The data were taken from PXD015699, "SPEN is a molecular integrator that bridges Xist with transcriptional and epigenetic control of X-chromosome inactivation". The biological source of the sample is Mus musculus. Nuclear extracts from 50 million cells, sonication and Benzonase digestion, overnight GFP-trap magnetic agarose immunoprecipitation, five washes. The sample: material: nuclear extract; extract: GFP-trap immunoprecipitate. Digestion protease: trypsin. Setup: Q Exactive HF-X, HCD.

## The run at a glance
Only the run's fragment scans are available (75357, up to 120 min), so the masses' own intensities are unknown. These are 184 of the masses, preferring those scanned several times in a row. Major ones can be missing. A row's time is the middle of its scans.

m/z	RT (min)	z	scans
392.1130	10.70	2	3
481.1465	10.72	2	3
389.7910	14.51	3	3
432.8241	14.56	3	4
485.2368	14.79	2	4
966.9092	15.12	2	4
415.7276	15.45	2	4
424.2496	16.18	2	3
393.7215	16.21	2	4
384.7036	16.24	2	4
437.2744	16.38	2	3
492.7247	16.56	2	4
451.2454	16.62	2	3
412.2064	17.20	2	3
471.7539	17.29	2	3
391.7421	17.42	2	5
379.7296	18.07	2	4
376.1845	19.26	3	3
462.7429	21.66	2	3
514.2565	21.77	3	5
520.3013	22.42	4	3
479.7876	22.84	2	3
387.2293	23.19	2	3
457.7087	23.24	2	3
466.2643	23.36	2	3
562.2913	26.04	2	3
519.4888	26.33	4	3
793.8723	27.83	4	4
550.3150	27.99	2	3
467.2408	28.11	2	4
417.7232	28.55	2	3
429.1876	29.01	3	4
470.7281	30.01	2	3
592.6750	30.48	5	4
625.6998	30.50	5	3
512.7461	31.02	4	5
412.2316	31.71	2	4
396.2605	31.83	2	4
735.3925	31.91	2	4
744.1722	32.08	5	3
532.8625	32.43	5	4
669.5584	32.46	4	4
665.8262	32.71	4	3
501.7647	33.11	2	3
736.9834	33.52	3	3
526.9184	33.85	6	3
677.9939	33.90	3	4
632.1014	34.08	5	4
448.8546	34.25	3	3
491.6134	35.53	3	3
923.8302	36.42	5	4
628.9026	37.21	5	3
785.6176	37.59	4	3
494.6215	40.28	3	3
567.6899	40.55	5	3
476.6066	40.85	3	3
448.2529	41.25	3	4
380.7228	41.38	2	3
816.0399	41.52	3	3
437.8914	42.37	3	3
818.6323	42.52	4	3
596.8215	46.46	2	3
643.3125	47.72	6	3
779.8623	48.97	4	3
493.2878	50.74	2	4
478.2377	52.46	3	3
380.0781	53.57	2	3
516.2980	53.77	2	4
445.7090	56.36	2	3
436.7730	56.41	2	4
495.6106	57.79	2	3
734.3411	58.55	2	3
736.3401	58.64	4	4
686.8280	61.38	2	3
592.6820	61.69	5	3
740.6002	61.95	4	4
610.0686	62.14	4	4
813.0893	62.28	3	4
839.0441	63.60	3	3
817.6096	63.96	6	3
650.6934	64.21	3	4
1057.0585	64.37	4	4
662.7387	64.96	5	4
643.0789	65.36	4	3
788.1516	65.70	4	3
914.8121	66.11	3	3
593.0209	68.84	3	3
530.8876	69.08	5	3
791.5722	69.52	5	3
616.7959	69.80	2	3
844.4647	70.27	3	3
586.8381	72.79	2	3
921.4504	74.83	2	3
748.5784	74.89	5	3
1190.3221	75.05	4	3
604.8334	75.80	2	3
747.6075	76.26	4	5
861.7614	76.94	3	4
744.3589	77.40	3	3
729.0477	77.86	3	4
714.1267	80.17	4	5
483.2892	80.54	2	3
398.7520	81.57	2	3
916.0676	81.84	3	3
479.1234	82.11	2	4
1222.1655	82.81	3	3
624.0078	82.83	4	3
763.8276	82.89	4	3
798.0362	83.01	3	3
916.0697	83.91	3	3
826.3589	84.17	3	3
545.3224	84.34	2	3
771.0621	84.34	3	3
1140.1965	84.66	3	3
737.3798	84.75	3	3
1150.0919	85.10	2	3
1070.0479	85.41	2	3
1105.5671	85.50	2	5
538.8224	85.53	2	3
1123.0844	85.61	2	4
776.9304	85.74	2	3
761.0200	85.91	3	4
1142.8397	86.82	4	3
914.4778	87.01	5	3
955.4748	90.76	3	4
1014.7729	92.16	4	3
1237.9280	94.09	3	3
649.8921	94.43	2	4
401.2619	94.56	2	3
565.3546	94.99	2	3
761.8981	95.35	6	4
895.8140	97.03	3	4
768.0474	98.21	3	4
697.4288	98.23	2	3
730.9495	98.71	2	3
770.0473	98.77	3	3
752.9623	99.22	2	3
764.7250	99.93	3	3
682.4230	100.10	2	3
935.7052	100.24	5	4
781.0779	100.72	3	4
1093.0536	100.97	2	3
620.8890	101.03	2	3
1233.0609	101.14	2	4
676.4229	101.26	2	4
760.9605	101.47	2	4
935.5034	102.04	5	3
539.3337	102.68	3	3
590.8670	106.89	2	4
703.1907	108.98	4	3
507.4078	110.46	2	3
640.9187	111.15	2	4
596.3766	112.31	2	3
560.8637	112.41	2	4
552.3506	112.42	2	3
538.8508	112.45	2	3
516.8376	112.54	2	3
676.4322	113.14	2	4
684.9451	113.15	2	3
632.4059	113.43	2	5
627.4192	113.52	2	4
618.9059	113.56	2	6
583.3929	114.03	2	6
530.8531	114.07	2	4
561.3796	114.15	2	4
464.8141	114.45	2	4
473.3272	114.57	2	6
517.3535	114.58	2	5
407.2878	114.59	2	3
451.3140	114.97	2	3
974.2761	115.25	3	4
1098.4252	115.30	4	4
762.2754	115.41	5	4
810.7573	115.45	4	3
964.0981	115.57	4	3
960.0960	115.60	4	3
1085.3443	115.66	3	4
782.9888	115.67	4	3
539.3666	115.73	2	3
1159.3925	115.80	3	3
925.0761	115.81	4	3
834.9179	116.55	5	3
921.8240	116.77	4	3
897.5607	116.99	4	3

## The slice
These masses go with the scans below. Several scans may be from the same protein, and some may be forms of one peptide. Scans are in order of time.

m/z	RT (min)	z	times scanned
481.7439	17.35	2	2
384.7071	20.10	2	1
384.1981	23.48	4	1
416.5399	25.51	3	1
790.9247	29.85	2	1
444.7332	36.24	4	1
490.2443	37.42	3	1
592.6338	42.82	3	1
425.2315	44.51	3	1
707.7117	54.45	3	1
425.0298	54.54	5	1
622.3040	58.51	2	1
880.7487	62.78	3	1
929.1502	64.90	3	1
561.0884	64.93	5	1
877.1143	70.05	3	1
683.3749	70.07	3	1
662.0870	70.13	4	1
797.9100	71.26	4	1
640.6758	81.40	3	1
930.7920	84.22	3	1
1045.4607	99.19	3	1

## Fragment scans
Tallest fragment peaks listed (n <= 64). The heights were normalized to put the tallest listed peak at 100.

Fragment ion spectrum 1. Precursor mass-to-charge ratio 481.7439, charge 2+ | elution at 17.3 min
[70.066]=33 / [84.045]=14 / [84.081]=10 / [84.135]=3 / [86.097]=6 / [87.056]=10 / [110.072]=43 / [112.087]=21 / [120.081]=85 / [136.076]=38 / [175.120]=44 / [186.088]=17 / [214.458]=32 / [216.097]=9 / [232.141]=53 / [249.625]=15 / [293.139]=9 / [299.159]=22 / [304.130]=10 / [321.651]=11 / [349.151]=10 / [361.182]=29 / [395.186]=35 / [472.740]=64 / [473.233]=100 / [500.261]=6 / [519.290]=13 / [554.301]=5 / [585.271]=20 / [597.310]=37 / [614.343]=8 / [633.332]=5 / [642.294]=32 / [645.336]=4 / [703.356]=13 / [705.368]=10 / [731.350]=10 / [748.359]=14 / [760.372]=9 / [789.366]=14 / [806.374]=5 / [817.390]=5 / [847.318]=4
Labelled peaks: y1 at 175.120 | y2 at 232.141 | y3 at 361.182 | y5 at 614.343 | b2 at 186.088 | b3 at 349.151 | b6 at 731.350 | y4-NH3 at 500.261 | y5-NH3 at 597.310 | y5-NH3^2+ at 299.159 | y6-NH3 at 760.372 | y7-NH3 at 817.390 | a6 at 703.356 | parent-H2O^2+ at 472.740 | parent-NH3^2+ at 473.233 | immonium P at 70.066 | immonium E-H2O at 84.045 | immonium R-NH3 at 112.087 | immonium Y at 136.076
Proposed sequence: QGYPREGR
Match confidence: 0.98
Source protein: 5'-3' exoribonuclease 2 (Xrn2, Q9DBR1)

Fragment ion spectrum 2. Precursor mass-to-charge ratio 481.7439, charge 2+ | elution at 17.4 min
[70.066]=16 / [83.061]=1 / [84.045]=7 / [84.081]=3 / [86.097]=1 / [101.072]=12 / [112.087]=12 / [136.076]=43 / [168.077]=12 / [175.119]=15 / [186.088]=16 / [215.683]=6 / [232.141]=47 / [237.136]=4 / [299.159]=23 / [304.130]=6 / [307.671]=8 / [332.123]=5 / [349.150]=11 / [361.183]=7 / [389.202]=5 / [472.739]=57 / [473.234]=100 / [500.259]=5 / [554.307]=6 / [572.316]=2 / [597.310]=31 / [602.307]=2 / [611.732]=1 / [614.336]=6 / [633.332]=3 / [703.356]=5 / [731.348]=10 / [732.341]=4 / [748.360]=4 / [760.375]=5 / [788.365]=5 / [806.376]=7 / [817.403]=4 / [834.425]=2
The same precursor as scan 1 and at about the same time. Shared peaks include that scan's b2, b3, b6, y1, y2, y3 and y5.
Labelled peaks: y1 at 175.119 | y2 at 232.141 | y3 at 361.183 | y5 at 614.336 | y5^2+ at 307.671 | y6^2+ at 389.202 | y7 at 834.425 | b2 at 186.088 | b3 at 349.150 | b5 at 602.307 | b6 at 731.348 | b7 at 788.365 | y4-NH3 at 500.259 | y5-NH3 at 597.310 | y5-NH3^2+ at 299.159 | y6-NH3 at 760.375 | y7-NH3 at 817.403 | b2-H2O at 168.077 | b3-NH3 at 332.123 | a1 at 101.072 | a6 at 703.356 | parent-H2O^2+ at 472.739 | parent-NH3^2+ at 473.234 | immonium P at 70.066 | immonium E-H2O at 84.045 | immonium R-NH3 at 112.087 | immonium Y at 136.076
Proposed sequence: QGYPREGR
Match confidence: 0.99
Source protein: 5'-3' exoribonuclease 2 (Xrn2, Q9DBR1)

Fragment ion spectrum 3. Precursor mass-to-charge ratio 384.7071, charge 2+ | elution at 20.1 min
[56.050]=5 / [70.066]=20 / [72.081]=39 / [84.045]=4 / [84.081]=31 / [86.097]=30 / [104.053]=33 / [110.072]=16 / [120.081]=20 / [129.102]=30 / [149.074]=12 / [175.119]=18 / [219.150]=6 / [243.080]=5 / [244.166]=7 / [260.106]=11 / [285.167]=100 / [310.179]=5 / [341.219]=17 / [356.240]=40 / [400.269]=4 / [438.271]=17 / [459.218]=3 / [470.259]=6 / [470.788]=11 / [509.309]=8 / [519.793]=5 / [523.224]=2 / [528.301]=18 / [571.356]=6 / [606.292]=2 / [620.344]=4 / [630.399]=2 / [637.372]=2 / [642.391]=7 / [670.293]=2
Labelled peaks: y2 at 244.166 | y3 at 341.219 | y4 at 438.271 | y5 at 509.309 | y6 at 637.372 | b2 at 260.106 | y1-H2O at 129.102 | y6-NH3 at 620.344 | b2-NH3 at 243.080 | immonium P at 70.066 | immonium Q-NH3 at 84.045 | immonium K-NH3 at 84.081 | immonium M at 104.053
Proposed sequence: MQAPPPK
Match confidence: 0.99
Source protein: Protein PRRC2A (Prrc2a, Q7TSC1)

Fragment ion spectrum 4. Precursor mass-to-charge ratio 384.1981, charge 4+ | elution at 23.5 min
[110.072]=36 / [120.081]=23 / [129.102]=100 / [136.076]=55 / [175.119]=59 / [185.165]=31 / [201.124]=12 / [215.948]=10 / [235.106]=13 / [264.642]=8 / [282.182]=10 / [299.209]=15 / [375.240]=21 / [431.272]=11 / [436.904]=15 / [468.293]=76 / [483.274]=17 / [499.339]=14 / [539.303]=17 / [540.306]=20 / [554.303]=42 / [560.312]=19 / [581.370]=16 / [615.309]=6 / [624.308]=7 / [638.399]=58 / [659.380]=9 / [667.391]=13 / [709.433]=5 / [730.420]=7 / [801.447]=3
Labelled peaks: y1 at 175.119 | y3 at 431.272 | y4 at 560.312 | y5 at 659.380 | y6 at 730.420 | y7 at 801.447 | y11^2+ at 624.308 | y11-H2O^2+ at 615.309
Proposed sequence: ASKEGMEAAVEKQR
Match confidence: 0.99
Source protein: 5'-3' exoribonuclease 2 (Xrn2, Q9DBR1)

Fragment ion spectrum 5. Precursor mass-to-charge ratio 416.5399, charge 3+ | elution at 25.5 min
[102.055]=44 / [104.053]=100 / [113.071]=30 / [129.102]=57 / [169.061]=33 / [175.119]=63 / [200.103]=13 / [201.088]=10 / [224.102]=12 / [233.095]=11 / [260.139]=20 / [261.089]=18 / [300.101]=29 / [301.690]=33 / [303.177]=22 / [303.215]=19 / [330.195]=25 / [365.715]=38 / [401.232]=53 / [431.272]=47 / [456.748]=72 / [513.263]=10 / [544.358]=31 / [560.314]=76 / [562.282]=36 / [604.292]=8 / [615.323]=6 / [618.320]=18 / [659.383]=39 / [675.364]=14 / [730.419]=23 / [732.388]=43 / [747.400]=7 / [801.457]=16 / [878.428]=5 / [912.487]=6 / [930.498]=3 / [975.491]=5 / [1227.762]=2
Compared with scan 4, this peptide measures about 286.17 Da lighter. Recurring here: scan 4's y1, y3, y4, y5, y6 and y7.
Labelled peaks: y1 at 175.119 | y2 at 303.177 | y3 at 431.272 | y4 at 560.314 | y5 at 659.383 | y5^2+ at 330.195 | y6 at 730.419 | y6^2+ at 365.715 | y7 at 801.457 | y7^2+ at 401.232 | y8 at 930.498 | y8-H2O at 912.487 | y8-H2O^2+ at 456.748 | b2-H2O at 169.061 | b3-H2O at 300.101 | a1 at 102.055 | int EA at 201.088 | int ME-CO at 233.095 | int ME at 261.089 | immonium M at 104.053
Proposed sequence: EGMEAAVEKQR
Match confidence: 0.99
Source protein: 5'-3' exoribonuclease 2 (Xrn2, Q9DBR1)

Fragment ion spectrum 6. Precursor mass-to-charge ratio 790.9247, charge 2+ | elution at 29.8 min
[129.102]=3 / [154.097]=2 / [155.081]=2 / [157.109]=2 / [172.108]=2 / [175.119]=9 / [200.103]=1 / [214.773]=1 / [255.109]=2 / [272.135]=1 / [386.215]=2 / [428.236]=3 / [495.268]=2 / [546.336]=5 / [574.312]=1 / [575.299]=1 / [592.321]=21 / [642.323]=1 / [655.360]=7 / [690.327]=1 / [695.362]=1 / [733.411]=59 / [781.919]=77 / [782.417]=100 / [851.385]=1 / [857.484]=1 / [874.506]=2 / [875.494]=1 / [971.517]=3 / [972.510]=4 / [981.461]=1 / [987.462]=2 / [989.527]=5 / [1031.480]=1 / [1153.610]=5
Labelled peaks: y1 at 175.119 | y5 at 592.321 | y10 at 1153.610 | y11^2+ at 655.360 | y12^2+ at 733.411 | b2 at 272.135 | b3 at 428.236 | b7 at 874.506 | b8 at 989.527 | b8^2+ at 495.268 | y1-H2O at 157.109 | y5-NH3 at 575.299 | y6-NH3 at 690.327 | b2-NH3 at 255.109 | b8-H2O at 971.517 | b8-NH3 at 972.510 | parent-H2O^2+ at 781.919 | parent-NH3^2+ at 782.417 | int QA-CO at 172.108 | int QA at 200.103
Proposed sequence: DRRPVHLDQAAFR
Match confidence: 0.99
Source protein: 5'-3' exoribonuclease 2 (Xrn2, Q9DBR1)

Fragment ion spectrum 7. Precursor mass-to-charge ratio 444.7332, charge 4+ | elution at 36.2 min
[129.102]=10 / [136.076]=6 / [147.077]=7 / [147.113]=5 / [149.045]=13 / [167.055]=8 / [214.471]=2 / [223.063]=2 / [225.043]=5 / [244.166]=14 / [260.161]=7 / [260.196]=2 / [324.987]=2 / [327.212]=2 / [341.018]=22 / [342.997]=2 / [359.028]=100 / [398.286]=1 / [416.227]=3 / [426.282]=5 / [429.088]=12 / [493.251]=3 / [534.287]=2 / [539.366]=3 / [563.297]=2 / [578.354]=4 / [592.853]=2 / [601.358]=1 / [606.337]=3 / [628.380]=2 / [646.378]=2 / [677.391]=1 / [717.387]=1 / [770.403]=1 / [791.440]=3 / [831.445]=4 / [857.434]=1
Labelled peaks: y4 at 493.251 | y5 at 606.337 | y7 at 831.445 | y7^2+ at 416.227 | y13^3+ at 534.287 | y14^3+ at 563.297 | a2 at 147.077
Proposed sequence: SSNGRQWKPQLGFNR picked at isotope +1
Match confidence: 0.80
Close rivals: anything else (0.20)
Source protein: 5'-3' exoribonuclease 2 (Xrn2, Q9DBR1), if the peptide is right

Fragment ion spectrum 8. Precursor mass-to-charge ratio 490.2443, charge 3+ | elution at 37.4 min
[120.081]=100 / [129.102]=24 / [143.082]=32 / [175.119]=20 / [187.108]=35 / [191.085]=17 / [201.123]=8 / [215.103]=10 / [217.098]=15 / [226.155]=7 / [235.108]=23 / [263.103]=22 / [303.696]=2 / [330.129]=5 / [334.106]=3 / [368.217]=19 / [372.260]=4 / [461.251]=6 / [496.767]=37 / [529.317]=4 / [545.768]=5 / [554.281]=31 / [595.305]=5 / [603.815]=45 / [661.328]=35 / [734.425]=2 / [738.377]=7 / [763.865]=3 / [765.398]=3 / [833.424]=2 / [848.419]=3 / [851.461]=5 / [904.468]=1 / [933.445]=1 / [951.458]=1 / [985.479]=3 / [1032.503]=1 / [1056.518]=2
Labelled peaks: y1 at 175.119 | y4^2+ at 303.696 | y5^2+ at 368.217 | y7^2+ at 461.251 | y8^2+ at 496.767 | y9^2+ at 554.281 | y10^2+ at 603.815 | y11^2+ at 661.328 | b2 at 263.103 | y6-NH3 at 833.424 | y7-NH3 at 904.468 | y9-NH3^2+ at 545.768 | y10-NH3^2+ at 595.305 | a2 at 235.108 | int AA at 143.082 | int DV-CO at 187.108 | int DV at 215.103 | int DVD at 330.129 | immonium F at 120.081
Proposed sequence: FDVDAADEKFRR
Match confidence: 0.99
Source protein: 5'-3' exoribonuclease 2 (Xrn2, Q9DBR1)
Looks chimeric with: SMDVDLNQAHMEDTPKK/4 at m/z 490.48, with b3 at 334.106 | y3 at 372.260 | y7 at 848.419 | y8 at 985.479 | y9 at 1056.518

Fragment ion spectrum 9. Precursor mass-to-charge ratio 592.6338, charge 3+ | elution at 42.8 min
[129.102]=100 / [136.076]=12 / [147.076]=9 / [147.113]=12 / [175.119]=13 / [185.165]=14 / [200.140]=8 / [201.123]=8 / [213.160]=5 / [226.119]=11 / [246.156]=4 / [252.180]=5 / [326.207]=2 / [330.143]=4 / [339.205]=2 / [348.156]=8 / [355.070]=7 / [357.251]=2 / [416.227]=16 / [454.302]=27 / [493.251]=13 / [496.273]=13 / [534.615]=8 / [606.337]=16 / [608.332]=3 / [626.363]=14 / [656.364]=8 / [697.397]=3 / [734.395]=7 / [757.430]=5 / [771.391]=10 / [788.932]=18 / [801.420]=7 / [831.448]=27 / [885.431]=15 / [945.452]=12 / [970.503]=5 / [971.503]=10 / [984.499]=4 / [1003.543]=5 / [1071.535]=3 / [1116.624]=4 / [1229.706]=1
Labelled peaks: y1 at 175.119 | y4 at 493.251 | y5 at 606.337 | y6 at 734.395 | y7 at 831.448 | y7^2+ at 416.227 | y12^3+ at 496.273 | y13^2+ at 801.420 | y13^3+ at 534.615 | b8 at 945.452 | a2 at 147.076 | int PQL at 339.205
Proposed sequence: SSN[Deamidated]GRQWKPQLGFNR
Match confidence: 0.70
Close rivals: SSNGRQ[Deamidated]WKPQLGFNR (0.15)
The site of the modification is ambiguous.
Source protein: 5'-3' exoribonuclease 2 (Xrn2, Q9DBR1)

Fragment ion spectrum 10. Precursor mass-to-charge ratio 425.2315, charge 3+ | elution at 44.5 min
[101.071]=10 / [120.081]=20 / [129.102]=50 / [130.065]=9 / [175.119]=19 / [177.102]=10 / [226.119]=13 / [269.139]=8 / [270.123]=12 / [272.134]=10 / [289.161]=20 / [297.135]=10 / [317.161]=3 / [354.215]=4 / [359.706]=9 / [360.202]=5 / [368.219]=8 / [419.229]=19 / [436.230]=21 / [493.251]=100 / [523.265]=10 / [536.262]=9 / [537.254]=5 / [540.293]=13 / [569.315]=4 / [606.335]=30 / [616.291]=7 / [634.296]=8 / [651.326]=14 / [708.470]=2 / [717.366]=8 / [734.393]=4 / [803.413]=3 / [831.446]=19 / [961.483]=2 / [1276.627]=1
Labelled peaks: y1 at 175.119 | y2 at 289.161 | y3 at 436.230 | y4 at 493.251 | y5 at 606.335 | y6 at 734.393 | y7 at 831.446 | b4 at 540.293 | y2-NH3 at 272.134 | y6-NH3 at 717.366 | b2-H2O at 297.135 | b4-NH3 at 523.265 | b5-NH3 at 651.326 | a1 at 101.071 | parent-H2O^3+ at 419.229 | int PQ at 226.119 | int KPQ at 354.215 | immonium F at 120.081
Proposed sequence: QWKPQLGFNR
Match confidence: 0.99
Source protein: 5'-3' exoribonuclease 2 (Xrn2, Q9DBR1)

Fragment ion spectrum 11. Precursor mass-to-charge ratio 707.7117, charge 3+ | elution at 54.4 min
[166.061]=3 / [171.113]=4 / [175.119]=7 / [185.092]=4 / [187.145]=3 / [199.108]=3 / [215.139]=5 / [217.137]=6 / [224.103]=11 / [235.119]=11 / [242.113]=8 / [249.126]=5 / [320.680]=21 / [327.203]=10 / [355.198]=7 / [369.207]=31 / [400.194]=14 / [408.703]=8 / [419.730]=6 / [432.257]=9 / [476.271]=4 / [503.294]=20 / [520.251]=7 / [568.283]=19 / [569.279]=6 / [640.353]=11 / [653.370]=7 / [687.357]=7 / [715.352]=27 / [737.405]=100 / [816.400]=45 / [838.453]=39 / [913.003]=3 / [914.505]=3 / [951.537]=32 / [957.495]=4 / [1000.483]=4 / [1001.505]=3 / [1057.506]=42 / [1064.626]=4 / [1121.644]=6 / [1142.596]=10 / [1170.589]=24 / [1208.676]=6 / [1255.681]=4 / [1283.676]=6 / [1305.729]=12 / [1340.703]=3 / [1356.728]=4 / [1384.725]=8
Labelled peaks: y1 at 175.119 | y4 at 432.257 | y5 at 503.294 | y6 at 640.353 | y6^2+ at 320.680 | y7 at 737.405 | y7^2+ at 369.207 | y8 at 838.453 | y8^2+ at 419.730 | y9 at 951.537 | y9^2+ at 476.271 | y10 at 1064.626 | y11 at 1121.644 | y12 at 1208.676 | y13 at 1305.729 | y13^2+ at 653.370 | b3 at 400.194 | b4^2+ at 249.126 | b5 at 568.283 | b6 at 715.352 | b7 at 816.400 | b7^2+ at 408.703 | b9 at 1000.483 | b10 at 1057.506 | b11 at 1170.589 | b12 at 1283.676 | b13 at 1384.725 | b10-H2O^2+ at 520.251 | a6 at 687.357 | a11 at 1142.596 | a12 at 1255.681 | a13 at 1356.728 | int GI at 171.113 | int PS at 185.092 | int LT-CO at 187.145 | int TP at 199.108 | int LT at 215.139 | int PSG-H2O at 224.103 | int PH at 235.119 | int PSG at 242.113 | int PSGI at 355.198
Proposed sequence: RDQPAFTPSGILTPHALGSR
Match confidence: 0.99
Source protein: 5'-3' exoribonuclease 2 (Xrn2, Q9DBR1)

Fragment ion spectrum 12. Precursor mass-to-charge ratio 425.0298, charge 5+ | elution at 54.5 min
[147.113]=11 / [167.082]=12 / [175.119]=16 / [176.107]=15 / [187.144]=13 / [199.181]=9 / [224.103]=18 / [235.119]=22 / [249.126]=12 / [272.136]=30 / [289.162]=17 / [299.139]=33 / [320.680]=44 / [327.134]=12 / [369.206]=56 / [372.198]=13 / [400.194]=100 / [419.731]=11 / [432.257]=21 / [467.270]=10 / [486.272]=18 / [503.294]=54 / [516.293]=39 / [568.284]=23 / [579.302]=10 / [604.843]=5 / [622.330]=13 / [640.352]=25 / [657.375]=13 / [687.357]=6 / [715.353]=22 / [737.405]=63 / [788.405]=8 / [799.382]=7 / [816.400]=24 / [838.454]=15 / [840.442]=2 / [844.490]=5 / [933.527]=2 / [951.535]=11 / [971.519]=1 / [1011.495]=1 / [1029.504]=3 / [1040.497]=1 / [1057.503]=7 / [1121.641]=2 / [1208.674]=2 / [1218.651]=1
Same neutral mass as scan 11, in a different charge state and at about the same time. Shared peaks include scan 11's y6^2+, y7, y7^2+, y8, y8^2+, y9, y11 and y12.
Labelled peaks: y1 at 175.119 | y4 at 432.257 | y5 at 503.294 | y6 at 640.352 | y6^2+ at 320.680 | y7 at 737.405 | y7^2+ at 369.206 | y8 at 838.454 | y8^2+ at 419.731 | y9 at 951.535 | y11 at 1121.641 | y12 at 1208.674 | y12^2+ at 604.843 | b2 at 272.136 | b3 at 400.194 | b4^2+ at 249.126 | b5 at 568.284 | b6 at 715.353 | b7 at 816.400 | b10 at 1057.503 | y5-NH3 at 486.272 | y9-H2O at 933.527 | y9-H2O^2+ at 467.270 | a3 at 372.198 | a6 at 687.357 | a7 at 788.405 | int PH at 235.119
Proposed sequence: RDQPAFTPSGILTPHALGSR
Match confidence: 0.99
Source protein: 5'-3' exoribonuclease 2 (Xrn2, Q9DBR1)

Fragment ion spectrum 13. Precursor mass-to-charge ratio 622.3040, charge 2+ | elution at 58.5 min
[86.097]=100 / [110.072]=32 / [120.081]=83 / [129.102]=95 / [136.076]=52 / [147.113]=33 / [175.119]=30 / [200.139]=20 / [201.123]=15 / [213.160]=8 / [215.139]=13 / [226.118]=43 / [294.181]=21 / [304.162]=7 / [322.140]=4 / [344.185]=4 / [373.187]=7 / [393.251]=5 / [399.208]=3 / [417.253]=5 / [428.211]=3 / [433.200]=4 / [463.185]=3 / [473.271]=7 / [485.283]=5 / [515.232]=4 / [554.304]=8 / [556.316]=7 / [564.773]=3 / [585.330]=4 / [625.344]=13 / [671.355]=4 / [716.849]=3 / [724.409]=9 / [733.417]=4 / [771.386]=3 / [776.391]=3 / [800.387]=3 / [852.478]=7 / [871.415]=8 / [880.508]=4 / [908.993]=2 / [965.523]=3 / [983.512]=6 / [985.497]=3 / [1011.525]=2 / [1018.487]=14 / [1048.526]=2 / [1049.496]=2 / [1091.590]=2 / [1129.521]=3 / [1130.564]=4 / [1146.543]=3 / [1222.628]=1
Labelled peaks: y1 at 147.113 | y2 at 294.181 | y3 at 393.251 | y4 at 556.316 | y6 at 800.387 | y7 at 871.415 | y8 at 1018.487 | y9 at 1146.543 | b2 at 226.118 | b3 at 373.187 | y1-H2O at 129.102 | y9-NH3 at 1129.521 | y9-H2O^2+ at 564.773 | int FAED at 463.185 | immonium F at 120.081 | immonium Y at 136.076
Proposed sequence: PQFAEDYVFK
Match confidence: 0.99
Source protein: 5'-3' exoribonuclease 2 (Xrn2, Q9DBR1)

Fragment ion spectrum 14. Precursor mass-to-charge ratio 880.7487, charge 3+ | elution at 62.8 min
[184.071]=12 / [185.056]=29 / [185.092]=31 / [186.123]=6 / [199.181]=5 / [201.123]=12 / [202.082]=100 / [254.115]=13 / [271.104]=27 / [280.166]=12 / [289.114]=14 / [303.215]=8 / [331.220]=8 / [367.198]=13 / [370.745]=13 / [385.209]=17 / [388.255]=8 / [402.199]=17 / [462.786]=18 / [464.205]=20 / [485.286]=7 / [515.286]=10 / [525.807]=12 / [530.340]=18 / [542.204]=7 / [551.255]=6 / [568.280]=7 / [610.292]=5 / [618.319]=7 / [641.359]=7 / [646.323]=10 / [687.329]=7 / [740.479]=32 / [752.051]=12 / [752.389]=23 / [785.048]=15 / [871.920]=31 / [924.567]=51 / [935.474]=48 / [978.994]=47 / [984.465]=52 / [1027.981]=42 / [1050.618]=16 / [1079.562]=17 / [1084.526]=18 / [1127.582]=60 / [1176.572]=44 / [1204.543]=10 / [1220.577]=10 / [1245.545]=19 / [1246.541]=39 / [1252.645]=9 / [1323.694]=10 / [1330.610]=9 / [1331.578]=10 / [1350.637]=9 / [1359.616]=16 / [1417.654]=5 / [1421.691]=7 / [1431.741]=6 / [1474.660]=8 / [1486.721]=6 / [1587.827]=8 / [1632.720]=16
Labelled peaks: y2 at 303.215 | y5 at 530.340 | y7 at 740.479 | y7^2+ at 370.745 | y9 at 924.567 | y9^2+ at 462.786 | y13 at 1350.637 | y14 at 1421.691 | y19^2+ at 984.465 | y20^2+ at 1027.981 | y21^2+ at 1084.526 | y23^2+ at 1176.572 | b2 at 202.082 | b3 at 289.114 | y11-H3PO4 at 1050.618 | y11-H3PO4^2+ at 525.807 | y14-H3PO4 at 1323.694 | y19-H3PO4^2+ at 935.474 | y20-H3PO4^2+ at 978.994 | y23-H3PO4^2+ at 1127.582 | b2-H2O at 184.071 | b2-NH3 at 185.056 | b3-H2O at 271.104 | b6-H2O at 568.280 | b14-H2O at 1359.616 | b15-H2O at 1474.660 | int SP at 185.092 | int SI at 201.123 | int SPSI at 385.209
Proposed sequence: NSSPSISPNTSFASDGS[Phospho]PSPLGGIKR
Match confidence: 0.90
Source protein: 5'-3' exoribonuclease 2 (Xrn2, Q9DBR1)

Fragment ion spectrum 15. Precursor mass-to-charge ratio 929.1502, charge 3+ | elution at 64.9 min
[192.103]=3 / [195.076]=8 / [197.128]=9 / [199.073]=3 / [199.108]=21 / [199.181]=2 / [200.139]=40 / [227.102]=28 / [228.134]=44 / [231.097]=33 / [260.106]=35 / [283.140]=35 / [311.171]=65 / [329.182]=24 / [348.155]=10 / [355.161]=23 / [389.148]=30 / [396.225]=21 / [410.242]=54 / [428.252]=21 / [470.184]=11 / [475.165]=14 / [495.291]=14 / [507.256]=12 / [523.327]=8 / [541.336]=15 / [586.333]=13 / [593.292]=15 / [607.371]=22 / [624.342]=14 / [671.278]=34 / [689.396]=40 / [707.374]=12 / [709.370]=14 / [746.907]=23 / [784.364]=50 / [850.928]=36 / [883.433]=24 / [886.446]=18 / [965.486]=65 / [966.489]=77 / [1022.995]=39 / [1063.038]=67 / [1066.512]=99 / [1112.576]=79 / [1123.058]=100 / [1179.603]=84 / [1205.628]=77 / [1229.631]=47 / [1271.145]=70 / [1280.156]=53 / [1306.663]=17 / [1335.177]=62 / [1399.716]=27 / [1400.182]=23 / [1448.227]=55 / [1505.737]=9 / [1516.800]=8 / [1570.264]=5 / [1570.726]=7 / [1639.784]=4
Labelled peaks: y4 at 607.371 | y11^2+ at 709.370 | y14^2+ at 850.928 | y15^2+ at 886.446 | y17^2+ at 965.486 | y18^2+ at 1022.995 | y19^2+ at 1066.512 | y20^2+ at 1123.058 | y21^2+ at 1179.603 | b2 at 228.134 | b3 at 329.182 | b4 at 428.252 | b5 at 541.336 | y11-H2O at 1399.716 | y23-NH3^2+ at 1271.145 | b3-H2O at 311.171 | b4-H2O at 410.242 | b5-H2O at 523.327 | a2 at 200.139 | int APGE at 355.161
Proposed sequence: NLTVILSDASAPGEGEHKIMDYIRR
Match confidence: 0.90
Source protein: 5'-3' exoribonuclease 2 (Xrn2, Q9DBR1)

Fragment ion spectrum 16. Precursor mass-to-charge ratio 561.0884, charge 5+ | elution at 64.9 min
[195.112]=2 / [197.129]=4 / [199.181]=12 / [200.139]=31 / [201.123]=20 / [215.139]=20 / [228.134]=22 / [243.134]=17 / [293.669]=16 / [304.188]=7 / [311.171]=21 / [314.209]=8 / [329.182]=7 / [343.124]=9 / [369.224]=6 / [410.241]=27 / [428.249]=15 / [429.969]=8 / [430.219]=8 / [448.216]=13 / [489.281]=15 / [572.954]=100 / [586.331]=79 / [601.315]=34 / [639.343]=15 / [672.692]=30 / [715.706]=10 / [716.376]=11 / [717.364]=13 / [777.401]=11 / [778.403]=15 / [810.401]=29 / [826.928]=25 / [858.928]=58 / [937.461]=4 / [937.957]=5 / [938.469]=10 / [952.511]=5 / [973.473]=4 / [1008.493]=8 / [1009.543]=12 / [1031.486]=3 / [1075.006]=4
Relative to scan 15, this peptide measures about 15.98 Da heavier. Recurring here: that scan's b2, b3 and b4. Moved by the same mass, divided by the ion's charge: scan 15's y11^2+ to 717.364, y14^2+ to 858.928, y17^2+ to 973.473.
Labelled peaks: y4^2+ at 304.188 | y11^2+ at 717.364 | y13^2+ at 810.401 | y14^2+ at 858.928 | y14^3+ at 572.954 | y16^2+ at 937.957 | y17^2+ at 973.473 | b2 at 228.134 | b3 at 329.182 | b4 at 428.249 | y13-CH4SO^2+ at 778.403 | y14-CH4SO^2+ at 826.928 | b3-H2O at 311.171 | b4-H2O at 410.241 | a2 at 200.139 | int LT-H2O at 197.129 | int TV at 201.123 | int LT at 215.139 | int LTV at 314.209
Proposed sequence: NLTVILSDASAPGEGEHKIM[Oxidation]DYIRR
Match confidence: 0.90
Source protein: 5'-3' exoribonuclease 2 (Xrn2, Q9DBR1)

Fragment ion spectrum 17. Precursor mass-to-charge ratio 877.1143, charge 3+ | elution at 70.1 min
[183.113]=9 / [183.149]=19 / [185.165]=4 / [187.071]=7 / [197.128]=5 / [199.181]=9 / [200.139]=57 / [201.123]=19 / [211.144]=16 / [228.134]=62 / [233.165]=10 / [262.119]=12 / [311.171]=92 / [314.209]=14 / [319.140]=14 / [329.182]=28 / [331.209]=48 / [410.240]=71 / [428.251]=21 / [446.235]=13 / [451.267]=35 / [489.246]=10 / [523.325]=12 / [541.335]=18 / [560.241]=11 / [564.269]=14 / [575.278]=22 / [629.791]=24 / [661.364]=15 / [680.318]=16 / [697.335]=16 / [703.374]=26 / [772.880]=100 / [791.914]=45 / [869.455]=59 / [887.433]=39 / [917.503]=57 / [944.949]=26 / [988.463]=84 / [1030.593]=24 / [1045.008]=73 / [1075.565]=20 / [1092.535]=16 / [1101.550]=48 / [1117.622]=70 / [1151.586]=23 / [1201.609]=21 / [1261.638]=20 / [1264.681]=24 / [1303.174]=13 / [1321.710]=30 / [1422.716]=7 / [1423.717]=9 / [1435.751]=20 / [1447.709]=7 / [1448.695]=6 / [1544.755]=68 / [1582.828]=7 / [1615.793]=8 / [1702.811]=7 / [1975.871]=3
Compared with scan 15, the neutral mass is about 156.11 Da lighter. Recurring here: that scan's b2, b3, b4 and b5. Moved by the same mass, divided by the ion's charge: scan 15's y4 to 451.267 (y3 here), y14^2+ to 772.880 (y13^2+ here), y17^2+ to 887.433 (y16^2+ here), y18^2+ to 944.949 (y17^2+ here), y19^2+ to 988.463 (y18^2+ here).
Labelled peaks: y3 at 451.267 | y5 at 697.335 | y8 at 1075.565 | y10 at 1261.638 | y12 at 1447.709 | y13 at 1544.755 | y13^2+ at 772.880 | y14 at 1615.793 | y15 at 1702.811 | y16^2+ at 887.433 | y17^2+ at 944.949 | y18^2+ at 988.463 | y19^2+ at 1045.008 | y20^2+ at 1101.550 | y22^2+ at 1201.609 | b2 at 228.134 | b3 at 329.182 | b4 at 428.251 | b5 at 541.335 | y20-H2O^2+ at 1092.535 | b3-H2O at 311.171 | b4-H2O at 410.240 | b5-H2O at 523.325 | a2 at 200.139 | int TV-H2O at 183.113 | int DA at 187.071 | int TV at 201.123 | int LTV at 314.209
Proposed sequence: NLTVILSDASAPGEGEHKIMDYIR
Match confidence: 0.99
Source protein: 5'-3' exoribonuclease 2 (Xrn2, Q9DBR1)

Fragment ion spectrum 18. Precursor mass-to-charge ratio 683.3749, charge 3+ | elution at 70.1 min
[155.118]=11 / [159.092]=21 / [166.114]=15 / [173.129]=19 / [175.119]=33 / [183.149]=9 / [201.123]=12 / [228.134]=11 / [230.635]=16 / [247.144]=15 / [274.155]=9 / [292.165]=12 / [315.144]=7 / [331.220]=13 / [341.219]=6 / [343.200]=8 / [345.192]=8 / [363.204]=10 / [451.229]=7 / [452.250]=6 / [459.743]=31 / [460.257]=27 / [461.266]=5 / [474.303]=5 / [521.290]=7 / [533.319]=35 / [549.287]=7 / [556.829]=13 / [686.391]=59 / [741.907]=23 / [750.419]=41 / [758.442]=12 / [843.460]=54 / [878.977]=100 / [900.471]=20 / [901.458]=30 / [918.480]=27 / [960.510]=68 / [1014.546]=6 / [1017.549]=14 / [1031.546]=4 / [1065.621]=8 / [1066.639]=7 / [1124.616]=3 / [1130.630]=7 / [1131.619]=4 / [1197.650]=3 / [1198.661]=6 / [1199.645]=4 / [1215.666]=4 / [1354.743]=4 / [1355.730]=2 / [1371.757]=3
Labelled peaks: y1 at 175.119 | y2 at 331.220 | y2^2+ at 166.114 | y3^2+ at 230.635 | y7 at 918.480 | y7^2+ at 459.743 | y12^2+ at 686.391 | y13^2+ at 750.419 | y14^2+ at 843.460 | y15^2+ at 878.977 | y16^2+ at 960.510 | b2 at 292.165 | b3 at 363.204 | b4 at 549.287 | b9 at 1017.549 | b10 at 1130.630 | y7-H2O at 900.471 | y7-NH3 at 901.458 | y7-NH3^2+ at 451.229 | y8-NH3 at 1014.546 | y10-NH3 at 1198.661 | y12-NH3 at 1354.743 | y13-NH3^2+ at 741.907 | b2-H2O at 274.155 | b3-H2O at 345.192 | a4 at 521.290 | int GVA at 228.134 | int FV at 247.144 | int WQ at 315.144 | int GVAL at 341.219 | immonium W at 159.092
Proposed sequence: KYAWQGVALLPFVDERR
Match confidence: 0.99
Source protein: 5'-3' exoribonuclease 2 (Xrn2, Q9DBR1)

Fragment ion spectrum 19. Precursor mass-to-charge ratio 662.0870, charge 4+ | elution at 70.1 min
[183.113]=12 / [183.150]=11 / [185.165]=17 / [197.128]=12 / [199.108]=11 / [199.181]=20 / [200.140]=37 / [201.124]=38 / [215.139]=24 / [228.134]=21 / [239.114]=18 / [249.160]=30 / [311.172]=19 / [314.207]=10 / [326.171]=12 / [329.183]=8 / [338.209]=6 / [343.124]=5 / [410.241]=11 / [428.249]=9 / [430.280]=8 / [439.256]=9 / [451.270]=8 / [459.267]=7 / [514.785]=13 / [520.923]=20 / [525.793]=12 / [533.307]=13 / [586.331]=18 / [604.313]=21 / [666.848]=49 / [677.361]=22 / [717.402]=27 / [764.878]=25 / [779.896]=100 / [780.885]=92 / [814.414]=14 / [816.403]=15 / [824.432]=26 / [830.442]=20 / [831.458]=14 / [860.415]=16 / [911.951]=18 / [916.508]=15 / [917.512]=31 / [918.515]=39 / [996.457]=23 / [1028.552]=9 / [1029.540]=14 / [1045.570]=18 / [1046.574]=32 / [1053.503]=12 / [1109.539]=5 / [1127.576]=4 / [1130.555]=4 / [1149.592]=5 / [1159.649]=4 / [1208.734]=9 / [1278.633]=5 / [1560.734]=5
Relative to scan 17, this peptide measures about 16.00 Da heavier. Shared peaks include scan 17's b2, b3, b4 and y3. Shifted by that mass, divided by the ion's charge: scan 17's y13 to 1560.734, y13^2+ to 780.885, y18^2+ to 996.457, y20^2+ to 1109.539.
Labelled peaks: y3 at 451.270 | y13 at 1560.734 | y13^2+ at 780.885 | y13^3+ at 520.923 | y14^2+ at 816.403 | y18^2+ at 996.457 | y20^2+ at 1109.539 | b2 at 228.134 | b3 at 329.183 | b4 at 428.249 | b3-H2O at 311.172 | b4-H2O at 410.241 | a2 at 200.140 | int LTV at 314.207
Proposed sequence: NLTVILSDASAPGEGEHKIM[Oxidation]DYIR
Match confidence: 0.90
Source protein: 5'-3' exoribonuclease 2 (Xrn2, Q9DBR1)

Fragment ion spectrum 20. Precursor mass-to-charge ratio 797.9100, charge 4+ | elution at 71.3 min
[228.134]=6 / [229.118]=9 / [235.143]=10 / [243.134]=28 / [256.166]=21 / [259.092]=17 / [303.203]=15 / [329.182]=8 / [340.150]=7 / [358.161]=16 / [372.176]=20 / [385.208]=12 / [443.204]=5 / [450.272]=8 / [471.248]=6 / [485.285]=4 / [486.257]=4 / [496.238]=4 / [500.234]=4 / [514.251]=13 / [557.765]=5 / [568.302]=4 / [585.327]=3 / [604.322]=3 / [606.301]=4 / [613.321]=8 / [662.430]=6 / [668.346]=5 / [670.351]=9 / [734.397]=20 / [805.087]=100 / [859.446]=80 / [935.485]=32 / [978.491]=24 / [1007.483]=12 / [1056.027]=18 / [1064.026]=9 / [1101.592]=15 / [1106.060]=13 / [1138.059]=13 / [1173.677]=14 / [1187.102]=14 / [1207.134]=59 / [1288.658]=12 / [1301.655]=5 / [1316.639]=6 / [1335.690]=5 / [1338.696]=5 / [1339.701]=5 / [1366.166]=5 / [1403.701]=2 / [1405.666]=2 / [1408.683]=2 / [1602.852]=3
Labelled peaks: y3 at 303.203 | y4 at 450.272 | y6 at 662.430 | y20^3+ at 734.397 | y22^2+ at 1207.134 | y22^3+ at 805.087 | y23^2+ at 1288.658 | y23^3+ at 859.446 | y25^3+ at 935.485 | y26^3+ at 978.491 | b3 at 256.166 | b4 at 385.208 | b5 at 514.251 | b6 at 613.321 | b5-H2O at 496.238 | a5 at 486.257 | a6 at 585.327 | int LGG at 228.134 | int EV at 229.118 | int LE at 243.134 | int EE at 259.092 | int EEV-H2O at 340.150 | int EEV at 358.161 | int LEE at 372.176 | int LEEV at 471.248
Proposed sequence: AALEEVYPDLTPEENRRNSLGGDVLFVGK
Match confidence: 0.90
Source protein: 5'-3' exoribonuclease 2 (Xrn2, Q9DBR1)

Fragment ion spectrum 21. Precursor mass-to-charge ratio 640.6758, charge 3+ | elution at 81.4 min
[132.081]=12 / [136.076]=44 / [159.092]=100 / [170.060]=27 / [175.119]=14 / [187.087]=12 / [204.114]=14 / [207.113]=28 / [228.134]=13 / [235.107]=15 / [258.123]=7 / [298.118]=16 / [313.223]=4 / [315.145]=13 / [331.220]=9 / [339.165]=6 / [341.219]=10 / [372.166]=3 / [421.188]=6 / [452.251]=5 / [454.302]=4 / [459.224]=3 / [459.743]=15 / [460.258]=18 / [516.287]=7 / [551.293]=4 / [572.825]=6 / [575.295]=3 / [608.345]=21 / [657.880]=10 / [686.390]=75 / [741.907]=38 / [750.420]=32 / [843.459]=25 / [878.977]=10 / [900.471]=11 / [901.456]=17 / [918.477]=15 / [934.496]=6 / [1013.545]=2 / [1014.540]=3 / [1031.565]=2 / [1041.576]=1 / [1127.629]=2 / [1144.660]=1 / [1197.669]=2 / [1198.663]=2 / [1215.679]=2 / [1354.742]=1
Compared with scan 18, the neutral mass is about 128.10 Da lighter. Shared peaks include that scan's y1, y2, y7, y7^2+, y12^2+, y13^2+, y14^2+ and y15^2+. Shifted by that mass: scan 18's b3 to 235.107 (b2 here), b4 to 421.188 (b3 here).
Labelled peaks: y1 at 175.119 | y2 at 331.220 | y3 at 460.258 | y4 at 575.295 | y7 at 918.477 | y7^2+ at 459.743 | y8 at 1031.565 | y8^2+ at 516.287 | y9^2+ at 572.825 | y10 at 1215.679 | y10^2+ at 608.345 | y11^2+ at 657.880 | y12^2+ at 686.390 | y13^2+ at 750.420 | y14^2+ at 843.459 | y15^2+ at 878.977 | b2 at 235.107 | b3 at 421.188 | y7-H2O at 900.471 | y7-NH3 at 901.456 | y8-H2O at 1013.545 | y8-NH3 at 1014.540 | y9-NH3 at 1127.629 | y10-H2O at 1197.669 | y10-NH3 at 1198.663 | y12-NH3 at 1354.742 | y13-NH3^2+ at 741.907 | a2 at 207.113 | int GVA at 228.134 | int AW at 258.123 | int WQ at 315.145 | int GVAL at 341.219 | int WQG at 372.166 | int PFVD at 459.224 | immonium Y at 136.076 | immonium W at 159.092
Proposed sequence: YAWQGVALLPFVDERR
Match confidence: 0.99
Source protein: 5'-3' exoribonuclease 2 (Xrn2, Q9DBR1)

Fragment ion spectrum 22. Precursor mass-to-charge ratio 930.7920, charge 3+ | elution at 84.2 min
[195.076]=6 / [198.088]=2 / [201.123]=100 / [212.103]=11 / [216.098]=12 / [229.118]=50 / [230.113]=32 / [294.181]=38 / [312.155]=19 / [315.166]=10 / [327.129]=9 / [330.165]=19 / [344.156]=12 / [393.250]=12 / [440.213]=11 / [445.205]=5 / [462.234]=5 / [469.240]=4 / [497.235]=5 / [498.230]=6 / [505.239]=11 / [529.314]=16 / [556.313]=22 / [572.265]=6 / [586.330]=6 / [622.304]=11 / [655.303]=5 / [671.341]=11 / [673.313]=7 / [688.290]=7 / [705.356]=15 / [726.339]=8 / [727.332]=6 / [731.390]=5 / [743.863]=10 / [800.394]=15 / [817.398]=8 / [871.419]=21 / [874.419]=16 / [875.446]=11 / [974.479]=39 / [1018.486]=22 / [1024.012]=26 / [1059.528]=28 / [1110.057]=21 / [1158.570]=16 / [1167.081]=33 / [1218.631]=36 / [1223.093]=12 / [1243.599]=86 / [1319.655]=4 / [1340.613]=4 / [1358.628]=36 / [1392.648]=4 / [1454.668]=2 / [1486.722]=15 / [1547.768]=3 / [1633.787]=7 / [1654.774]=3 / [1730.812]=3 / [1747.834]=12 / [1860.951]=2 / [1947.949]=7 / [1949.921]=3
Compared with scan 13, the neutral mass is about 1546.76 Da heavier. Shared peaks include that scan's y2, y3, y4, y7 and y8.
Labelled peaks: y2 at 294.181 | y3 at 393.250 | y4 at 556.313 | y5 at 671.341 | y7 at 871.419 | y8 at 1018.486 | y10 at 1243.599 | y10^2+ at 622.304 | y11 at 1358.628 | y12 at 1486.722 | y12^2+ at 743.863 | y13 at 1633.787 | y13^2+ at 817.398 | y14 at 1747.834 | y14^2+ at 874.419 | y16 at 1947.949 | y16^2+ at 974.479 | y17^2+ at 1024.012 | y18^2+ at 1059.528 | y19^2+ at 1110.057 | y20^2+ at 1167.081 | b2 at 229.118 | b3 at 330.165 | b5 at 572.265 | b6 at 673.313 | b14 at 1547.768 | y11-H2O at 1340.613 | y14-NH3 at 1730.812 | y20-NH3^2+ at 1158.570 | b3-H2O at 312.155 | b4-H2O at 440.213 | b6-H2O at 655.303 | b7-H2O at 726.339 | b7-NH3 at 727.332 | a2 at 201.123 | int NT-H2O at 198.088 | int TQ-H2O at 212.103 | int NT at 216.098 | int TQ at 230.113 | int SIN at 315.166 | int TQN at 344.156 | int TQNT at 445.205 | int SINF at 462.234 | int KDPQ at 469.240 | int NFKD at 505.239 | int PQFAED at 688.290
Proposed sequence: DLTQNTAVSINFKDPQFAEDYVFK
Match confidence: 0.99
Source protein: 5'-3' exoribonuclease 2 (Xrn2, Q9DBR1)

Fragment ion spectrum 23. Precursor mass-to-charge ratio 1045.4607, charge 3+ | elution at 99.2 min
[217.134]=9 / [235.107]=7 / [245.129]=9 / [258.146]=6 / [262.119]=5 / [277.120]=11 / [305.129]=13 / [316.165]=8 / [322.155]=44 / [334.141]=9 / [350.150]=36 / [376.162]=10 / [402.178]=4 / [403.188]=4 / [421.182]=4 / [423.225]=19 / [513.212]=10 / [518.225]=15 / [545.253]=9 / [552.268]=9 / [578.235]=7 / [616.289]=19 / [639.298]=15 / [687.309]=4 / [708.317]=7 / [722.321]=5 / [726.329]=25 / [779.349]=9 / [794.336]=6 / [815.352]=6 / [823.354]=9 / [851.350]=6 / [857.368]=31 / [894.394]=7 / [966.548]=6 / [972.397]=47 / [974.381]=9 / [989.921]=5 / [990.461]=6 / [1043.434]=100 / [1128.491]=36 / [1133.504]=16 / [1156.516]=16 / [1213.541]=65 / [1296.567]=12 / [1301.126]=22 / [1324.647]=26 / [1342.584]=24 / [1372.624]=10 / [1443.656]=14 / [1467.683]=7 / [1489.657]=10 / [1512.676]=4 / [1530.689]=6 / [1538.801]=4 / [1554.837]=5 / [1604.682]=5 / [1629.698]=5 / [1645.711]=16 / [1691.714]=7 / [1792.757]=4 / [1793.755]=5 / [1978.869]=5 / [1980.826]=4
Labelled peaks: y3 at 423.225 | y4 at 552.268 | y5 at 639.298 | y6 at 726.329 | y7 at 857.368 | y8 at 972.397 | y9 at 1043.434 | y10 at 1156.516 | y11 at 1213.541 | y12 at 1342.584 | y13 at 1489.657 | y14 at 1604.682 | y15 at 1691.714 | b2 at 350.150 | b3 at 513.212 | b6 at 894.394 | b8 at 1128.491 | b10 at 1372.624 | b11 at 1443.656 | b11^2+ at 722.321 | b12 at 1530.689 | b13 at 1645.711 | b13^2+ at 823.354 | b14 at 1792.757 | b16 at 1978.869 | b16^2+ at 989.921 | y2-H2O at 258.146 | y6-H2O at 708.317 | y14-NH3^2+ at 794.336 | b12-H2O at 1512.676 | a2 at 322.155 | int PF-CO at 217.134 | int YA at 235.107 | int PF at 245.129 | int FE at 277.120 | int APF at 316.165 | int FEG at 334.141 | int PFASD at 518.225 | int YPFH at 545.253 | int PFHYA at 616.289 | b14 iso1 at 1793.755
Proposed sequence: WYYPFHYAPFASDFEGIADMSSEFEK
Match confidence: 0.99
Source protein: 5'-3' exoribonuclease 2 (Xrn2, Q9DBR1)

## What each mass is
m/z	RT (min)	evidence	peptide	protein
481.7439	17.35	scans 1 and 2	QGYPREGR	Xrn2
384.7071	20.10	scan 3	MQAPPPK	Prrc2a
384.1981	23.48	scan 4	ASKEGMEAAVEKQR	Xrn2
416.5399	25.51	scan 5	EGMEAAVEKQR	Xrn2
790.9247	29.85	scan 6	DRRPVHLDQAAFR	Xrn2
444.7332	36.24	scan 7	SSNGRQWKPQLGFNR picked at isotope +1 (uncertain)	Xrn2, if the peptide is right
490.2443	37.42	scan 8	FDVDAADEKFRR	Xrn2
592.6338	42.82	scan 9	SSN[Deamidated]GRQWKPQLGFNR (site uncertain)	Xrn2
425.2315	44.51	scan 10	QWKPQLGFNR	Xrn2
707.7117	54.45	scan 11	RDQPAFTPSGILTPHALGSR	Xrn2
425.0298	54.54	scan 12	RDQPAFTPSGILTPHALGSR	Xrn2
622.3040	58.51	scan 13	PQFAEDYVFK	Xrn2
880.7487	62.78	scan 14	NSSPSISPNTSFASDGS[Phospho]PSPLGGIKR	Xrn2
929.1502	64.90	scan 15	NLTVILSDASAPGEGEHKIMDYIRR	Xrn2
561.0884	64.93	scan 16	NLTVILSDASAPGEGEHKIM[Oxidation]DYIRR	Xrn2
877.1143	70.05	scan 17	NLTVILSDASAPGEGEHKIMDYIR	Xrn2
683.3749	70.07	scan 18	KYAWQGVALLPFVDERR	Xrn2
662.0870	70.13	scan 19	NLTVILSDASAPGEGEHKIM[Oxidation]DYIR	Xrn2
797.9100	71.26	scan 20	AALEEVYPDLTPEENRRNSLGGDVLFVGK	Xrn2
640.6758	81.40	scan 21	YAWQGVALLPFVDERR	Xrn2
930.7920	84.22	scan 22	DLTQNTAVSINFKDPQFAEDYVFK	Xrn2
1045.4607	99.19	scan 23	WYYPFHYAPFASDFEGIADMSSEFEK	Xrn2

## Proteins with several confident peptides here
- Scans 1, 2, 4, 5, 6, 8, 9, 10, 11, 12, 13, 14, 15, 16, 17, 18, 19, 20, 21, 22 and 23: 17 peptides of 5'-3' exoribonuclease 2 (Xrn2, Q9DBR1). These scans cover residues 121-134, 190-214, 427-446, 469-494, 525-536, 562-587, 641-657, 660-688, 744-767, 789-816 and 930-937 of its 951 residues. Scan 7 may belong here too.